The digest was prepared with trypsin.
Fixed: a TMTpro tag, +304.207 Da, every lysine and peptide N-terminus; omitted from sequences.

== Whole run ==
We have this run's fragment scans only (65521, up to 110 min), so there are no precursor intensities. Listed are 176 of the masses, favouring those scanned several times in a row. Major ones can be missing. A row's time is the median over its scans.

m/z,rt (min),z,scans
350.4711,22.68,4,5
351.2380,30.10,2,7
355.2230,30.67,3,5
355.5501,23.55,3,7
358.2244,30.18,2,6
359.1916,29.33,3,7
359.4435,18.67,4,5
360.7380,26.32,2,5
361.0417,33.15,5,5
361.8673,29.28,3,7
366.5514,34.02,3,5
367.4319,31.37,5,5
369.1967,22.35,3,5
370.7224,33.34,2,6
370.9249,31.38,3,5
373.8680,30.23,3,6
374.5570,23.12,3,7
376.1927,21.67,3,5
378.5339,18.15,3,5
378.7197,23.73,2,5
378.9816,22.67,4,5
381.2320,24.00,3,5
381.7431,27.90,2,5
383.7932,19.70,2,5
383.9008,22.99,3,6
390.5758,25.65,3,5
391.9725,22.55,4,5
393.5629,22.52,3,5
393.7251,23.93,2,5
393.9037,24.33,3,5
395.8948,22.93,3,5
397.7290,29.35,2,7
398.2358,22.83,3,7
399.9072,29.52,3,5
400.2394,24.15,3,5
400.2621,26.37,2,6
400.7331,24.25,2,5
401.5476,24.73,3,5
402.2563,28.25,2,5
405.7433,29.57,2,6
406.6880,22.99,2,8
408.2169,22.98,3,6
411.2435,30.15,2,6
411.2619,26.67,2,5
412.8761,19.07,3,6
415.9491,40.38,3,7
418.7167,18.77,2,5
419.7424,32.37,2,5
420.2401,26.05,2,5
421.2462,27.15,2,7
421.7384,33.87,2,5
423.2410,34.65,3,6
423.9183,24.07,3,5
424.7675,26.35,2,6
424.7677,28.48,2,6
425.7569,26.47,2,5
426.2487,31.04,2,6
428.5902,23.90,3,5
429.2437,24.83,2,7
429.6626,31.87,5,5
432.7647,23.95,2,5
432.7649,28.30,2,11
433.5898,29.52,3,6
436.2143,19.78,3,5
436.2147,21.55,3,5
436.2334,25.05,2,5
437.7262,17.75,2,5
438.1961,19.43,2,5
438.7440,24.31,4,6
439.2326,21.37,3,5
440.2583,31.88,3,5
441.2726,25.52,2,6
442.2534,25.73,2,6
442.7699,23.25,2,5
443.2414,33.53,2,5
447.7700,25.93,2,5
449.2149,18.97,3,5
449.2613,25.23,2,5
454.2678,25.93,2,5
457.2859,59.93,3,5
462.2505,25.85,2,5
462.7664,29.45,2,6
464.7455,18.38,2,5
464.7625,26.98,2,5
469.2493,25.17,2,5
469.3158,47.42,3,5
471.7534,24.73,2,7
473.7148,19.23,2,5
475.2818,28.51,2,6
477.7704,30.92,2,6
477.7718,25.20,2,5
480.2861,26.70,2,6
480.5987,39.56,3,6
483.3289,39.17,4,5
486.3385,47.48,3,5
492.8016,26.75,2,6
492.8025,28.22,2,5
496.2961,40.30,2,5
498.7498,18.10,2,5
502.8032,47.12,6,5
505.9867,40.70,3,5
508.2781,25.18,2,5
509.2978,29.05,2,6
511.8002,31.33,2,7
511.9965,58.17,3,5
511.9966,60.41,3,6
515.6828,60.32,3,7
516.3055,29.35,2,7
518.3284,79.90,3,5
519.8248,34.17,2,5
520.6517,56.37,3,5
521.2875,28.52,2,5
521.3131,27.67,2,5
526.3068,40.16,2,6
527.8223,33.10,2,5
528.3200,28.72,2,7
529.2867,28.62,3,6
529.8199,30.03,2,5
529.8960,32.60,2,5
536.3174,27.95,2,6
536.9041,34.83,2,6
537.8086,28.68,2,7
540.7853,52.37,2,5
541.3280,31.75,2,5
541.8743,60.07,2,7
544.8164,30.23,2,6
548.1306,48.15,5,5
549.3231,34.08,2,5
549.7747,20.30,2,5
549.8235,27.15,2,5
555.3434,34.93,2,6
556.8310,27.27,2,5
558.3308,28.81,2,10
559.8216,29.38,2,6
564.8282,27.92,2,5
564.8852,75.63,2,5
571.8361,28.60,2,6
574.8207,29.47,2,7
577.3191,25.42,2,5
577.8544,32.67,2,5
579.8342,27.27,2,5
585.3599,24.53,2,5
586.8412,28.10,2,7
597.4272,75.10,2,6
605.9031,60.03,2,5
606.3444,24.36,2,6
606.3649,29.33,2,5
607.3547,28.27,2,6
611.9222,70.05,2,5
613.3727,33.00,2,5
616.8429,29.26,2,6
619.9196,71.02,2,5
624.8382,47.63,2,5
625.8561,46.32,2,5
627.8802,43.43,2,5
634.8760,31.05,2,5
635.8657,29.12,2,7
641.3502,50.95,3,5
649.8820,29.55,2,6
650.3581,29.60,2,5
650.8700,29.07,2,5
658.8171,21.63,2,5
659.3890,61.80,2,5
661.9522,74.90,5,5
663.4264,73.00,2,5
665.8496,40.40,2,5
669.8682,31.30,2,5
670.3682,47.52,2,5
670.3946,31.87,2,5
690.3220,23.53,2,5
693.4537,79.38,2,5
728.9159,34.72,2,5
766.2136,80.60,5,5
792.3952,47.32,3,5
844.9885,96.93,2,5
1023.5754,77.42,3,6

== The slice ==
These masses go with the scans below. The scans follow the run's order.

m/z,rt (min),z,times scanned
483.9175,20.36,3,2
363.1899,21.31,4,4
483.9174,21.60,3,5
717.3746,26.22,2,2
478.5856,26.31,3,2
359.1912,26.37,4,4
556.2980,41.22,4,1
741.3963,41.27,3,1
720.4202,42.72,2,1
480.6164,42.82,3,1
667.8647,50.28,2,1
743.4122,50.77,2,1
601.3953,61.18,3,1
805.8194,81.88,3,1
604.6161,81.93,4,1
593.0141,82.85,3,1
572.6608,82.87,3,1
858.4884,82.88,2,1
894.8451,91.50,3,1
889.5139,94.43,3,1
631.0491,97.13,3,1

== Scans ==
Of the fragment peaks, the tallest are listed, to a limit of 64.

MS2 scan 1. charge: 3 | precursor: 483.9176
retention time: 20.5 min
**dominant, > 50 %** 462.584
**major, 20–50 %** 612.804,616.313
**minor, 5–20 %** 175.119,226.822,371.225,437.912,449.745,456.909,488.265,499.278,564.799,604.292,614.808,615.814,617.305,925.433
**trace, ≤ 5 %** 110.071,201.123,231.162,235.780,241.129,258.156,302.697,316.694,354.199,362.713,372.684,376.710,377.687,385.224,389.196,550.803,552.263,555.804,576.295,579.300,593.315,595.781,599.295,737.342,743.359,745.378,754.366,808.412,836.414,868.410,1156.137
Hits:
1. RGNHEVMM(+15.99)R, 0.95
2. RGNHEVM(+15.99)MR, 0.05
Too few site-determining ions to place the modification firmly.
Interpreted peaks, taking the likeliest candidate: 110.07 -> immonium H | 175.12 -> y1 | 231.16 -> b1(2+) | 258.16 -> y2-CH4SO | 316.69 -> b3(2+) | 376.71 -> b4-NH3(2+) | 385.22 -> b4(2+) | 389.20 -> y3-CH4SO | 449.75 -> b5(2+) | 462.58 -> parent-CH4SO(3+) | 488.27 -> y4-CH4SO | 499.28 -> b6(2+) | 552.26 -> y4 | 564.80 -> b7(2+) | 617.31 -> y5-CH4SO | 754.37 -> y6-CH4SO | 868.41 -> y7-CH4SO | 925.43 -> y8-CH4SO

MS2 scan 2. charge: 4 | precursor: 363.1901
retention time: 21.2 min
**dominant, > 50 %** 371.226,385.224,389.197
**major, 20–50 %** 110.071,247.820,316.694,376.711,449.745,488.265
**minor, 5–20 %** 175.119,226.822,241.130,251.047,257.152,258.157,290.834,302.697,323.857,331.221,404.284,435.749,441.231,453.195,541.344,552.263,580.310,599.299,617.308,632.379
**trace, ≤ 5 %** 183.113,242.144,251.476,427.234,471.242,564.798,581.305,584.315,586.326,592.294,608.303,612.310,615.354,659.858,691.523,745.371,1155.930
Same neutral mass as scan 1, in a different charge state. The peaks in common include that scan's b3(2+), b4(2+), b5(2+), b7(2+), y1 and y4.
Hits:
1. RGNHEVMM(+15.99)R, 0.80
2. RGNHEVM(+15.99)MR, 0.20
Too few site-determining ions to place the modification firmly.
Interpreted peaks, taking the likeliest candidate: 110.07 -> immonium H | 175.12 -> y1 | 257.15 -> b4(3+) | 258.16 -> y2-CH4SO | 316.69 -> b3(2+) | 376.71 -> b4-NH3(2+) | 385.22 -> b4(2+) | 389.20 -> y3-CH4SO | 441.23 -> b5-NH3(2+) | 449.75 -> b5(2+) | 453.20 -> y3 | 488.27 -> y4-CH4SO | 552.26 -> y4 | 564.80 -> b7(2+) | 615.35 -> b3-NH3 | 617.31 -> y5-CH4SO | 632.38 -> b3

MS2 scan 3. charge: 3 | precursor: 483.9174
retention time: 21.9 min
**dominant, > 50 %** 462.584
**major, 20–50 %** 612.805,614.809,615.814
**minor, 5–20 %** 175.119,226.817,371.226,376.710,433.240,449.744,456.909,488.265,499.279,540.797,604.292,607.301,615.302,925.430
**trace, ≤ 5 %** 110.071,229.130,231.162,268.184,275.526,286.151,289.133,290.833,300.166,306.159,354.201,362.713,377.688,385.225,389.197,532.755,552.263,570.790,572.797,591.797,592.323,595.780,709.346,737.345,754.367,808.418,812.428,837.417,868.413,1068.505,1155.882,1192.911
The same precursor as scan 1. A modification may sit on another residue here, which would move the fragments between the two sites. Recurring here: scan 1's b1(2+), b4(2+), b5(2+), b6(2+), y1 and y4.
Hits:
1. RGNHEVM(+15.99)MR, 0.99
Interpreted peaks: 110.07 -> immonium H | 175.12 -> y1 | 231.16 -> b1(2+) | 289.13 -> y2-NH3 | 306.16 -> y2 | 376.71 -> b4-NH3(2+) | 385.23 -> b4(2+) | 389.20 -> y3-CH4SO | 449.74 -> b5(2+) | 462.58 -> parent-CH4SO(3+) | 488.27 -> y4-CH4SO | 499.28 -> b6(2+) | 552.26 -> y4 | 572.80 -> b7(2+) | 754.37 -> y6-CH4SO | 868.41 -> y7-CH4SO | 925.43 -> y8-CH4SO

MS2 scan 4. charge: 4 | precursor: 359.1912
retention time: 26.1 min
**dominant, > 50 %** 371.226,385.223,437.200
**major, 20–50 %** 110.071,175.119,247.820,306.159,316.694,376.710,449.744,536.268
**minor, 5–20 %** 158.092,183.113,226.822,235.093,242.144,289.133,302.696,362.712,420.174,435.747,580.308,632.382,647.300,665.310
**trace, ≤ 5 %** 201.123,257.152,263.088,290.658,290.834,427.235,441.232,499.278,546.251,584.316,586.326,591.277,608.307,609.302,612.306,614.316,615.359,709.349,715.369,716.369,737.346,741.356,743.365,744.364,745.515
Against scan 3, this peptide measures about 15.99 Da lighter. The peaks in common include that scan's b4(2+), b5(2+), b6(2+), y1 and y2. Moved by the same mass: scan 3's y4 to 536.27.
Hits:
1. RGNHEVMMR, 0.99
Interpreted peaks: 110.07 -> immonium H | 158.09 -> y1-NH3 | 175.12 -> y1 | 235.09 -> int. MM-CO | 257.15 -> b4(3+) | 263.09 -> int. MM | 289.13 -> y2-NH3 | 306.16 -> y2 | 316.69 -> b3(2+) | 376.71 -> b4-NH3(2+) | 385.22 -> b4(2+) | 420.17 -> y3-NH3 | 437.20 -> y3 | 441.23 -> b5-NH3(2+) | 449.74 -> b5(2+) | 499.28 -> b6(2+) | 536.27 -> y4 | 615.36 -> b3-NH3 | 632.38 -> b3 | 647.30 -> y5-H2O | 665.31 -> y5

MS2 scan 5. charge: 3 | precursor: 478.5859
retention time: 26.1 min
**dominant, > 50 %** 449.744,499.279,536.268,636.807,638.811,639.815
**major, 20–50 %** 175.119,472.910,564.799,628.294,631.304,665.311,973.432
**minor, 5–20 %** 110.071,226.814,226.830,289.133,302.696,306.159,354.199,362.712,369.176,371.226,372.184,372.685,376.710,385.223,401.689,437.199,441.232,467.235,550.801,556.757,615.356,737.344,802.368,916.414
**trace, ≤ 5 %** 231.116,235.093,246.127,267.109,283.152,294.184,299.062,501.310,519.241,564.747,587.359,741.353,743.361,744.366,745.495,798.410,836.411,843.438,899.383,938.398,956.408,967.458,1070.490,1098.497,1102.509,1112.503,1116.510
Same neutral mass as scan 4, at another charge and at about the same time. Recurring here: scan 4's b4(2+), b5(2+), b6(2+), y1, y2, y3, y4 and y5.
Hits:
1. RGNHEVMMR, 0.99
Interpreted peaks: 110.07 -> immonium H | 175.12 -> y1 | 231.12 -> int. VM | 267.11 -> int. HE | 289.13 -> y2-NH3 | 306.16 -> y2 | 376.71 -> b4-NH3(2+) | 385.22 -> b4(2+) | 401.69 -> y6(2+) | 437.20 -> y3 | 441.23 -> b5-NH3(2+) | 449.74 -> b5(2+) | 472.91 -> parent-NH3(3+) | 499.28 -> b6(2+) | 501.31 -> b2-NH3 | 519.24 -> y4-NH3 | 536.27 -> y4 | 564.80 -> b7(2+) | 615.36 -> b3-NH3 | 665.31 -> y5 | 802.37 -> y6 | 899.38 -> y7-NH3 | 916.41 -> y7 | 956.41 -> y8-NH3 | 973.43 -> y8

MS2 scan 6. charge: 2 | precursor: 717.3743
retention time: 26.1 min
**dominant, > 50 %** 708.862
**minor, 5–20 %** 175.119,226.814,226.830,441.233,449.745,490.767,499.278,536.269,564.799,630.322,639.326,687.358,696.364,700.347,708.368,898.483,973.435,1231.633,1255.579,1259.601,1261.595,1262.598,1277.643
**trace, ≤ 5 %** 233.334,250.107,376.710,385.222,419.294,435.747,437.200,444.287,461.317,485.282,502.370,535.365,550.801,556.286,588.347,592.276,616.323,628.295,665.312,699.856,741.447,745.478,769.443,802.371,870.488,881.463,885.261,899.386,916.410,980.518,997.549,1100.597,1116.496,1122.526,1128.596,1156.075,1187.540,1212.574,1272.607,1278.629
Same neutral mass as scan 4, in a different charge state and at about the same time. Shared peaks include scan 4's b4(2+), b5(2+), b6(2+), y1, y3, y4 and y5.
Hits:
1. RGNHEVMMR, 0.99
Interpreted peaks: 175.12 -> y1 | 376.71 -> b4-NH3(2+) | 385.22 -> b4(2+) | 437.20 -> y3 | 441.23 -> b5-NH3(2+) | 449.75 -> b5(2+) | 461.32 -> b1 | 490.77 -> b6-NH3(2+) | 499.28 -> b6(2+) | 536.27 -> y4 | 556.29 -> b7-NH3(2+) | 564.80 -> b7(2+) | 630.32 -> b8(2+) | 665.31 -> y5 | 708.37 -> parent-H2O(2+) | 708.86 -> parent-NH3(2+) | 741.45 -> a4 | 769.44 -> b4 | 802.37 -> y6 | 870.49 -> a5 | 881.46 -> b5-NH3 | 898.48 -> b5 | 899.39 -> y7-NH3 | 916.41 -> y7 | 973.44 -> y8 | 980.52 -> b6-NH3 | 997.55 -> b6 | 1100.60 -> a7 | 1128.60 -> b7

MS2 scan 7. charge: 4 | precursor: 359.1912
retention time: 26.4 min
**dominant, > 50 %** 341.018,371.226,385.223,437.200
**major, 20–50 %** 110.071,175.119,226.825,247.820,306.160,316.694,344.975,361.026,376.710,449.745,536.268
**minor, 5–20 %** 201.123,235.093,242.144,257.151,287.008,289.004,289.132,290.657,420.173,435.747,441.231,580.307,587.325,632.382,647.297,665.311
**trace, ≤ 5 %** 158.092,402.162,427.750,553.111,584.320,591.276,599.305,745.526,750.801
Same precursor as scan 4 and at about the same time. Recurring here: that scan's b4(2+), b4(3+), b5(2+), y1, y2, y3, y4 and y5.
Hits:
1. RGNHEVMMR, 0.99
Interpreted peaks: 110.07 -> immonium H | 158.09 -> y1-NH3 | 175.12 -> y1 | 257.15 -> b4(3+) | 289.13 -> y2-NH3 | 306.16 -> y2 | 316.69 -> b3(2+) | 376.71 -> b4-NH3(2+) | 385.22 -> b4(2+) | 420.17 -> y3-NH3 | 437.20 -> y3 | 441.23 -> b5-NH3(2+) | 449.75 -> b5(2+) | 536.27 -> y4 | 632.38 -> b3 | 647.30 -> y5-H2O | 665.31 -> y5

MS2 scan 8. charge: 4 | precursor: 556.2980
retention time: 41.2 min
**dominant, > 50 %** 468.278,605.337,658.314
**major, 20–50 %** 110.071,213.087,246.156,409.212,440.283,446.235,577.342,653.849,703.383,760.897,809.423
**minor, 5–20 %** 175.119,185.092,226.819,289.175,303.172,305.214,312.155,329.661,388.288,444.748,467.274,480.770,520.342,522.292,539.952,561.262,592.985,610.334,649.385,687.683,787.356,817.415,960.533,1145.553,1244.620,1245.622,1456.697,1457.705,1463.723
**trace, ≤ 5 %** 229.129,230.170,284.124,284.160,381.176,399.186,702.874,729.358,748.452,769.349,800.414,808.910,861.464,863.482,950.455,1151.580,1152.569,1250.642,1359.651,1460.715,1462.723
Hits:
1. YHPDVSKEPDAEAR, 0.99
Interpreted peaks: 110.07 -> immonium H | 175.12 -> y1 | 185.09 -> int. PD-CO | 213.09 -> int. PD | 229.13 -> y2-NH3 | 246.16 -> y2 | 284.12 -> int. PDA | 303.17 -> b2(2+) | 305.21 -> tag ion | 312.16 -> int. PDV | 329.66 -> y6(2+) | 399.19 -> int. PDVS | 409.21 -> b4(2+) | 440.28 -> a1 | 446.24 -> y4 | 468.28 -> b1 | 520.34 -> int. SK | 522.29 -> b8(3+) | 539.95 -> y12(3+) | 561.26 -> y5 | 577.34 -> a2 | 592.99 -> b10(3+) | 605.34 -> b2 | 610.33 -> y8(2+) | 649.39 -> int. SKE | 653.85 -> y9(2+) | 658.31 -> y6 | 703.38 -> y10(2+) | 748.45 -> int. VSKE | 760.90 -> y11(2+) | 769.35 -> y7-H2O | 787.36 -> y7 | 800.41 -> y12-H2O(2+) | 809.42 -> y12(2+) | 817.42 -> b4 | 960.53 -> int. PDVSKE

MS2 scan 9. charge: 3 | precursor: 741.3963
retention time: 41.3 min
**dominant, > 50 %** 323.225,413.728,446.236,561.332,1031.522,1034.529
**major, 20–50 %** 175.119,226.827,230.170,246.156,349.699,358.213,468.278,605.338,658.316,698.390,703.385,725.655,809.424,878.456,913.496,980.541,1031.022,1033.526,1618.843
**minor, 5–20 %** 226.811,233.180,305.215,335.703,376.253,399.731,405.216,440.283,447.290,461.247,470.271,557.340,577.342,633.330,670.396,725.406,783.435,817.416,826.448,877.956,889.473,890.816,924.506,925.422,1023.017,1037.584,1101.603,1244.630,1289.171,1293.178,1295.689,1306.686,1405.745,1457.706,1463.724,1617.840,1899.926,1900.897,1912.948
Same neutral mass as scan 8, in a different charge state and at about the same time. Recurring here: scan 8's b2, b4, y1, y2, y4, y6, y10(2+) and y12(2+).
Hits:
1. YHPDVSKEPDAEAR, 0.99
Interpreted peaks: 175.12 -> y1 | 246.16 -> y2 | 305.22 -> tag ion | 440.28 -> a1 | 446.24 -> y4 | 468.28 -> b1 | 577.34 -> a2 | 605.34 -> b2 | 658.32 -> y6 | 703.39 -> y10(2+) | 809.42 -> y12(2+) | 817.42 -> b4 | 877.96 -> y13(2+) | 878.46 -> y13(2+) 13C | 1306.69 -> y9 | 1617.84 -> y12 | 1618.84 -> y12 13C

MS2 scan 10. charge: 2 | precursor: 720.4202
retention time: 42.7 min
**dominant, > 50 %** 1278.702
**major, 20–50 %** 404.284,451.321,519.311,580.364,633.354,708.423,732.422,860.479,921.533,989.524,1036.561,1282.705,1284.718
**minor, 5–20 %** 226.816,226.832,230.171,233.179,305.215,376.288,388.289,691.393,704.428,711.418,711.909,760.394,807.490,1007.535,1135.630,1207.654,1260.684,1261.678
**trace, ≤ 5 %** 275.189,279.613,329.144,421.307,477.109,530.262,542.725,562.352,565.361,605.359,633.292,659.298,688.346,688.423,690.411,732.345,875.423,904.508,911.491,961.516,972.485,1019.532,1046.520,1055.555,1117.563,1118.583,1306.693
Hits:
1. VDNVQEK, 0.99
Interpreted peaks: 305.22 -> tag ion | 329.14 -> int. DNV | 376.29 -> a1 | 404.28 -> b1 | 451.32 -> y1 | 519.31 -> b2 | 562.35 -> y2-H2O | 580.36 -> y2 | 605.36 -> a3 | 633.35 -> b3 | 690.41 -> y3-H2O | 691.39 -> y3-NH3 | 704.43 -> a4 | 708.42 -> y3 | 711.42 -> parent-H2O(2+) | 711.91 -> parent-NH3(2+) | 732.42 -> b4 | 807.49 -> y4 | 860.48 -> b5 | 904.51 -> y5-NH3 | 921.53 -> y5 | 989.52 -> b6 | 1019.53 -> y6-NH3 | 1036.56 -> y6

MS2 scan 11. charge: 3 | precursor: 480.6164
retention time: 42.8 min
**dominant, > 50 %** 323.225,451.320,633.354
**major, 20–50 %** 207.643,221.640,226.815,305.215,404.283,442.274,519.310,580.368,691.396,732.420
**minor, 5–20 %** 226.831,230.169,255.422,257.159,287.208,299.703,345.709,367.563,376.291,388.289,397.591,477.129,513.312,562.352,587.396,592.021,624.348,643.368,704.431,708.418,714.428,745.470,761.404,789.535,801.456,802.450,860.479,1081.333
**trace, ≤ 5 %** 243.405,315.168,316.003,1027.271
The same neutral mass as scan 10, at another charge and at about the same time. Shared peaks include scan 10's b1, b2, b3, b4, b5, y1, y2 and y3.
Hits:
1. VDNVQEK, 0.99
Interpreted peaks: 305.22 -> tag ion | 345.71 -> y3-H2O(2+) | 376.29 -> a1 | 404.28 -> b1 | 451.32 -> y1 | 519.31 -> b2 | 562.35 -> y2-H2O | 580.37 -> y2 | 633.35 -> b3 | 691.40 -> y3-NH3 | 704.43 -> a4 | 708.42 -> y3 | 732.42 -> b4 | 860.48 -> b5

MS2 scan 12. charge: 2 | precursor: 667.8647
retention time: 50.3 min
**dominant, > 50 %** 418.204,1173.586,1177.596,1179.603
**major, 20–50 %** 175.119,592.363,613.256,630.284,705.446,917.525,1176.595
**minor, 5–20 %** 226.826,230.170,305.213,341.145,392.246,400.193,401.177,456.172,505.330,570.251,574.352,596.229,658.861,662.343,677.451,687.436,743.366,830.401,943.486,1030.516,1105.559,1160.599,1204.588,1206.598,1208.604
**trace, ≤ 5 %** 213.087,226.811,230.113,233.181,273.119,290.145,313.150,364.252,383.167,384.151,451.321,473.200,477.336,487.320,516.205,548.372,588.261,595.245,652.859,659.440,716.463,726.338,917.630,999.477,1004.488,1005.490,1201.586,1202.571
Hits:
1. SISIPDQDR, 0.99
Interpreted peaks: 175.12 -> y1 | 213.09 -> int. PD | 273.12 -> y2-NH3 | 290.15 -> y2 | 305.21 -> tag ion | 341.15 -> int. PDQ | 364.25 -> a1 | 392.25 -> b1 | 400.19 -> y3-H2O | 401.18 -> y3-NH3 | 418.20 -> y3 | 456.17 -> int. PDQD | 477.34 -> a2 | 487.32 -> b2-H2O | 505.33 -> b2 | 516.21 -> y4-NH3 | 574.35 -> b3-H2O | 592.36 -> b3 | 613.26 -> y5-NH3 | 630.28 -> y5 | 658.86 -> parent-H2O(2+) | 677.45 -> a4 | 687.44 -> b4-H2O | 705.45 -> b4 | 726.34 -> y6-NH3 | 743.37 -> y6 | 830.40 -> y7 | 917.53 -> b6 | 943.49 -> y8

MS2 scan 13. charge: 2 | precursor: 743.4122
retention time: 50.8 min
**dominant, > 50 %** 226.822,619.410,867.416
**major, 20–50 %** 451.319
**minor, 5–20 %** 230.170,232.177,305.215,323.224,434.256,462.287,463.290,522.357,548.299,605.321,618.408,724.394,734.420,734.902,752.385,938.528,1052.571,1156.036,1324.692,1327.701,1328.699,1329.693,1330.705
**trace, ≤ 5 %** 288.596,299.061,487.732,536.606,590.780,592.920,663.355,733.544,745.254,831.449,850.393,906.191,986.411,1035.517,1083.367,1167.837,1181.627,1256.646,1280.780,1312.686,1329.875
Hits:
1. ENGFDPAK, 0.99
Interpreted peaks: 305.22 -> tag ion | 434.26 -> b1 | 451.32 -> y1 | 522.36 -> y2 | 548.30 -> b2 | 605.32 -> b3 | 619.41 -> y3 | 724.39 -> a4 | 734.90 -> parent-NH3(2+) | 752.39 -> b4 | 850.39 -> b5-NH3 | 867.42 -> b5 | 938.53 -> y6 | 1052.57 -> y7

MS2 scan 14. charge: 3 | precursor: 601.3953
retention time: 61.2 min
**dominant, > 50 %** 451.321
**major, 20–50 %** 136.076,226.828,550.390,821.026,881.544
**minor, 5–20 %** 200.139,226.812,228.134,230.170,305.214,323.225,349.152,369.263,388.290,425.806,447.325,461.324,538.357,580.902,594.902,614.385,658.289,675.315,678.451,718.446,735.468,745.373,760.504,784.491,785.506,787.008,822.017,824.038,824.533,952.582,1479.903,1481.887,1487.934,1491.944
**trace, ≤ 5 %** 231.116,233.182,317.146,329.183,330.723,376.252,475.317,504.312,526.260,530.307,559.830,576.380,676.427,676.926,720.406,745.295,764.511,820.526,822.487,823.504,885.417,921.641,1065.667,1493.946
Hits:
1. KIAPGLYK, 0.99
Interpreted peaks: 136.08 -> immonium Y | 305.21 -> tag ion | 369.26 -> b1(2+) | 425.81 -> b2(2+) | 451.32 -> y1 | 461.32 -> b3(2+) | 538.36 -> b5(2+) | 594.90 -> b6(2+) | 614.39 -> y2 | 784.49 -> y4 | 881.54 -> y5 | 921.64 -> b3 | 952.58 -> y6 | 1065.67 -> y7

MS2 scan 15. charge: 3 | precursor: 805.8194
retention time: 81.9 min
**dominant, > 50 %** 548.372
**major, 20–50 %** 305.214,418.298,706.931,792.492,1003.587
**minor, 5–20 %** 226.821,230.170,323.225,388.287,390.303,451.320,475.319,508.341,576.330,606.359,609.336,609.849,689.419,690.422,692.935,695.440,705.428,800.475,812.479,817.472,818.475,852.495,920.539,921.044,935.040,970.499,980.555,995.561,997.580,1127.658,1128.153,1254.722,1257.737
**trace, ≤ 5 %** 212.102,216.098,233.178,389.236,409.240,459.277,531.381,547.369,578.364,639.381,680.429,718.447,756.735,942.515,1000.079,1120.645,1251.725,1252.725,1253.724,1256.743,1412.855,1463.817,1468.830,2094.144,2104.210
Hits:
1. IGMVFQKPNPFPK, 0.99
Interpreted peaks: 212.10 -> int. PN | 305.21 -> tag ion | 390.30 -> a1 | 418.30 -> b1 | 451.32 -> y1 | 475.32 -> b2 | 548.37 -> y2 | 578.36 -> a3 | 606.36 -> b3 | 695.44 -> y3 | 705.43 -> b4 | 706.93 -> b7(2+) | 718.45 -> y7(2+) | 792.49 -> y4 | 812.48 -> b9(2+) | 852.50 -> b5 | 980.56 -> b6 | 1003.59 -> y6 | 1412.86 -> b7
Apparently also in the isolation window: EAAIQVSNVAIFNAATGK (3+), giving 508.34 -> y2 | 576.33 -> b3 | 680.43 -> y4 | 689.42 -> b4 | 817.47 -> b5

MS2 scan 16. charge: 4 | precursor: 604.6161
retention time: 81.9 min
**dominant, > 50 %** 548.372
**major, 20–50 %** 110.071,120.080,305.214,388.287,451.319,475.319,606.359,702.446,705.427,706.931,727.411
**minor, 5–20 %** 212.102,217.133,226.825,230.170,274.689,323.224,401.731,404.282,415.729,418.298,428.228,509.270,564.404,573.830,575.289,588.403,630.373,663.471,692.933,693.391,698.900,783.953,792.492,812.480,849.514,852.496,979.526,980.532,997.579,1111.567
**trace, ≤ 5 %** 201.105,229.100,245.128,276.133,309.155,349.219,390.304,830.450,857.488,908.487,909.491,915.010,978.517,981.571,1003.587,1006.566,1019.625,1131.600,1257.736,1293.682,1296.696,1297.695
Same neutral mass as scan 15, in a different charge state and at about the same time. The peaks in common include that scan's b4, b5, b7(2+), b9(2+), y1, y2, y4 and y6.
Hits:
1. IGMVFQKPNPFPK, 0.99
Interpreted peaks: 120.08 -> immonium F | 212.10 -> int. PN | 217.13 -> int. PF-CO | 245.13 -> int. PF | 274.69 -> y2(2+) | 276.13 -> int. FQ | 305.21 -> tag ion | 309.16 -> int. PNP | 390.30 -> a1 | 418.30 -> b1 | 451.32 -> y1 | 475.32 -> b2 | 548.37 -> y2 | 606.36 -> b3 | 705.43 -> b4 | 706.93 -> b7(2+) | 792.49 -> y4 | 812.48 -> b9(2+) | 852.50 -> b5 | 1003.59 -> y6

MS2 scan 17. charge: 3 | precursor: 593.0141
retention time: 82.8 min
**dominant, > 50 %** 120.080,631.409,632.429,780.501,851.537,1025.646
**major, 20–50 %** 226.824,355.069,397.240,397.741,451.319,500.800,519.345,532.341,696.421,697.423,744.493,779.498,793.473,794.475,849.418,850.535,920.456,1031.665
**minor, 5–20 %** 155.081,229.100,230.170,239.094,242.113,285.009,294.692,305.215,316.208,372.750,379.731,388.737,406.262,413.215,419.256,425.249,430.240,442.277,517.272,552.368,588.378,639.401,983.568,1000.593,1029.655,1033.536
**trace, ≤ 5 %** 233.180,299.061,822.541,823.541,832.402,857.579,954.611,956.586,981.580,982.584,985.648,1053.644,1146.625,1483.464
Hits:
1. NIVLLAGFQSPGTR, 0.99
Interpreted peaks: 120.08 -> immonium F | 242.11 -> int. SPG | 305.22 -> tag ion | 413.22 -> y4-NH3 | 419.26 -> b1 | 430.24 -> y4 | 517.27 -> y5 | 532.34 -> b2 | 631.41 -> b3 | 744.49 -> b4 | 849.42 -> y8 | 857.58 -> b5 | 920.46 -> y9 | 1033.54 -> y10 | 1146.63 -> y11
Apparently also in the isolation window: TLIFAMPGSTK (3+), giving 451.32 -> y1 | 519.35 -> b2 | 552.37 -> y2 | 632.43 -> b3 | 639.40 -> y3 | 696.42 -> y4 | 779.50 -> b4 | 793.47 -> y5 | 850.54 -> b5 | 981.58 -> b6

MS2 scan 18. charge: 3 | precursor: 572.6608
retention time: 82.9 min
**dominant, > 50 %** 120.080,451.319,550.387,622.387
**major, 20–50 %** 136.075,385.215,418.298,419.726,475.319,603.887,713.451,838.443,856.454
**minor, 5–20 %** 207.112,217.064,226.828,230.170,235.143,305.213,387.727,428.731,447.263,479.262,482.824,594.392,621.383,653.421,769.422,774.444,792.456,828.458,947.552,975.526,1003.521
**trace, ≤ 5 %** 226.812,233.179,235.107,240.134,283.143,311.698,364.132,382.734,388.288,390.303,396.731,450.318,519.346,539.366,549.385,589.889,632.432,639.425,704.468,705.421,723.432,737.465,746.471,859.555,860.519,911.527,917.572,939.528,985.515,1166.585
Hits:
1. LGFM(+15.99)SFYVK, 0.99
Interpreted peaks: 120.08 -> immonium F | 136.08 -> immonium Y | 207.11 -> int. SF-CO | 235.11 -> int. SF | 305.21 -> tag ion | 390.30 -> a1 | 418.30 -> b1 | 451.32 -> y1 | 475.32 -> b2 | 550.39 -> y2 | 594.39 -> a3 | 622.39 -> b3 | 705.42 -> b4-CH4SO | 713.45 -> y3 | 769.42 -> b4 | 792.46 -> b5-CH4SO | 828.46 -> a5 | 838.44 -> b5-H2O | 856.45 -> b5 | 860.52 -> y4 | 939.53 -> b6-CH4SO | 947.55 -> y5 | 975.53 -> a6 | 985.52 -> b6-H2O | 1003.52 -> b6 | 1166.59 -> b7

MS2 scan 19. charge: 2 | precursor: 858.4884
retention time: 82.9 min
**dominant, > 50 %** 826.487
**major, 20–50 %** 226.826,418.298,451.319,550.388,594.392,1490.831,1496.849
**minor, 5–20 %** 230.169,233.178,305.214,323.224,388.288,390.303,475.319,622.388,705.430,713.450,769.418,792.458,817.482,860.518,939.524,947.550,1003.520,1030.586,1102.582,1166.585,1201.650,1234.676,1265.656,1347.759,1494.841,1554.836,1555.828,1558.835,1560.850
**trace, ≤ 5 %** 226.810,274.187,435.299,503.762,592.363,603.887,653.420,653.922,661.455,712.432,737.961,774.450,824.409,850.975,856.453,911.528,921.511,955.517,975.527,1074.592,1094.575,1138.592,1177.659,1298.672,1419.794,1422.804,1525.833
Same neutral mass as scan 18, in a different charge state and at about the same time. Shared peaks include scan 18's b5, b6, b7, y1, y2, y3, y4 and y5.
Hits:
1. LGFM(+15.99)SFYVK, 0.99
Interpreted peaks: 305.21 -> tag ion | 390.30 -> a1 | 418.30 -> b1 | 451.32 -> y1 | 475.32 -> b2 | 550.39 -> y2 | 594.39 -> a3 | 622.39 -> b3 | 713.45 -> y3 | 769.42 -> b4 | 792.46 -> b5-CH4SO | 826.49 -> parent-CH4SO(2+) | 856.45 -> b5 | 860.52 -> y4 | 939.52 -> b6-CH4SO | 947.55 -> y5 | 975.53 -> a6 | 1003.52 -> b6 | 1030.59 -> y6-CH4SO | 1094.58 -> y6 | 1102.58 -> b7-CH4SO | 1138.59 -> a7 | 1166.59 -> b7 | 1177.66 -> y7-CH4SO | 1201.65 -> b8-CH4SO | 1234.68 -> y8-CH4SO | 1265.66 -> b8 | 1298.67 -> y8

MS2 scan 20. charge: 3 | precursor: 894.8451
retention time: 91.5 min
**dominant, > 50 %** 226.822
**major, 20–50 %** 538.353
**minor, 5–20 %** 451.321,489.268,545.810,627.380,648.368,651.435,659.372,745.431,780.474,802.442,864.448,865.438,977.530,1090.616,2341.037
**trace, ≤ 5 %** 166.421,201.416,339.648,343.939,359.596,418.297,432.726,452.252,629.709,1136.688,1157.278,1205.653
Hits:
1. M(+15.99)PVSELLNLTQGSVIELSK, 0.99
Interpreted peaks: 451.32 -> y1 | 452.25 -> b1 | 538.35 -> y2 | 648.37 -> b3 | 651.44 -> y3 | 780.47 -> y4 | 864.45 -> b5 | 977.53 -> b6 | 1090.62 -> b7 | 1136.69 -> y8

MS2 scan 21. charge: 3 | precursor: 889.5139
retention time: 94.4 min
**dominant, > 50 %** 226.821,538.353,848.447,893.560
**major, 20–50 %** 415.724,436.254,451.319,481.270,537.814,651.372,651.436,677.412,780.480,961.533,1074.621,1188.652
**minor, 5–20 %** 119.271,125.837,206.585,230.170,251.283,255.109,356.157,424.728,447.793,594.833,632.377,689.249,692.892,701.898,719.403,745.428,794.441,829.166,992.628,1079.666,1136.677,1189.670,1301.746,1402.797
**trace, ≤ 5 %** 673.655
Relative to scan 20, this peptide measures about 15.99 Da lighter. Recurring here: that scan's y1, y2, y3, y4 and y8. Shifted by that mass: that scan's b1 to 436.25, b3 to 632.38, b5 to 848.45, b6 to 961.53, b7 to 1074.62.
Hits:
1. MPVSELLNLTQGSVIELSK, 0.99
Interpreted peaks: 436.25 -> b1 | 451.32 -> y1 | 538.35 -> y2 | 632.38 -> b3 | 651.44 -> y3 | 719.40 -> b4 | 780.48 -> y4 | 848.45 -> b5 | 893.56 -> y5 | 961.53 -> b6 | 992.63 -> y6 | 1074.62 -> b7 | 1079.67 -> y7 | 1136.68 -> y8 | 1188.65 -> b8 | 1301.75 -> b9 | 1402.80 -> b10

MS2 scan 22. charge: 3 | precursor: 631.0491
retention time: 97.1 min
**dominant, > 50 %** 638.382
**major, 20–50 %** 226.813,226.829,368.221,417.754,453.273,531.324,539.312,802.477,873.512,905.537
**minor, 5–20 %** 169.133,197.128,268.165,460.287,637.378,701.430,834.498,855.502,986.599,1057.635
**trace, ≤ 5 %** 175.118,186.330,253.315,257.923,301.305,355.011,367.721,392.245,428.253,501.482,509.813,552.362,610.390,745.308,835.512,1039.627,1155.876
Hits:
1. SFVPVALATAVAATLR, 0.99
Interpreted peaks: 169.13 -> int. VP-CO | 175.12 -> y1 | 197.13 -> int. VP | 268.17 -> int. PVA | 392.25 -> b1 | 428.25 -> y9-H2O(2+) | 460.29 -> y4 | 531.32 -> y5 | 539.31 -> b2 | 610.39 -> a3 | 638.38 -> b3 | 701.43 -> y7 | 802.48 -> y8 | 834.50 -> b5 | 855.50 -> y9-H2O | 873.51 -> y9 | 905.54 -> b6 | 986.60 -> y10 | 1039.63 -> y11-H2O | 1057.64 -> y11

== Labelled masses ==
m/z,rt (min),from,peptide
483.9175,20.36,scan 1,RGNHEVMM(+15.99)R (site uncertain)
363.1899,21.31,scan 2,RGNHEVMM(+15.99)R (site uncertain)
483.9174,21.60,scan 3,RGNHEVM(+15.99)MR
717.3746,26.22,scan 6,RGNHEVMMR
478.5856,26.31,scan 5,RGNHEVMMR
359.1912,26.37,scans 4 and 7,RGNHEVMMR
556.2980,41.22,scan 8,YHPDVSKEPDAEAR
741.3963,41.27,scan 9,YHPDVSKEPDAEAR
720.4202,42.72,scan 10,VDNVQEK
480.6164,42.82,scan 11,VDNVQEK
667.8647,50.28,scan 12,SISIPDQDR
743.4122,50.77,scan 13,ENGFDPAK
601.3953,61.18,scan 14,KIAPGLYK
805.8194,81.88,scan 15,IGMVFQKPNPFPK
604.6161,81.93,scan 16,IGMVFQKPNPFPK
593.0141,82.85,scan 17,NIVLLAGFQSPGTR
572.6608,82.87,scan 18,LGFM(+15.99)SFYVK
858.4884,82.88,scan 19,LGFM(+15.99)SFYVK
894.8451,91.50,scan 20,M(+15.99)PVSELLNLTQGSVIELSK
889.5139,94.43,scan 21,MPVSELLNLTQGSVIELSK
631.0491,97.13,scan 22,SFVPVALATAVAATLR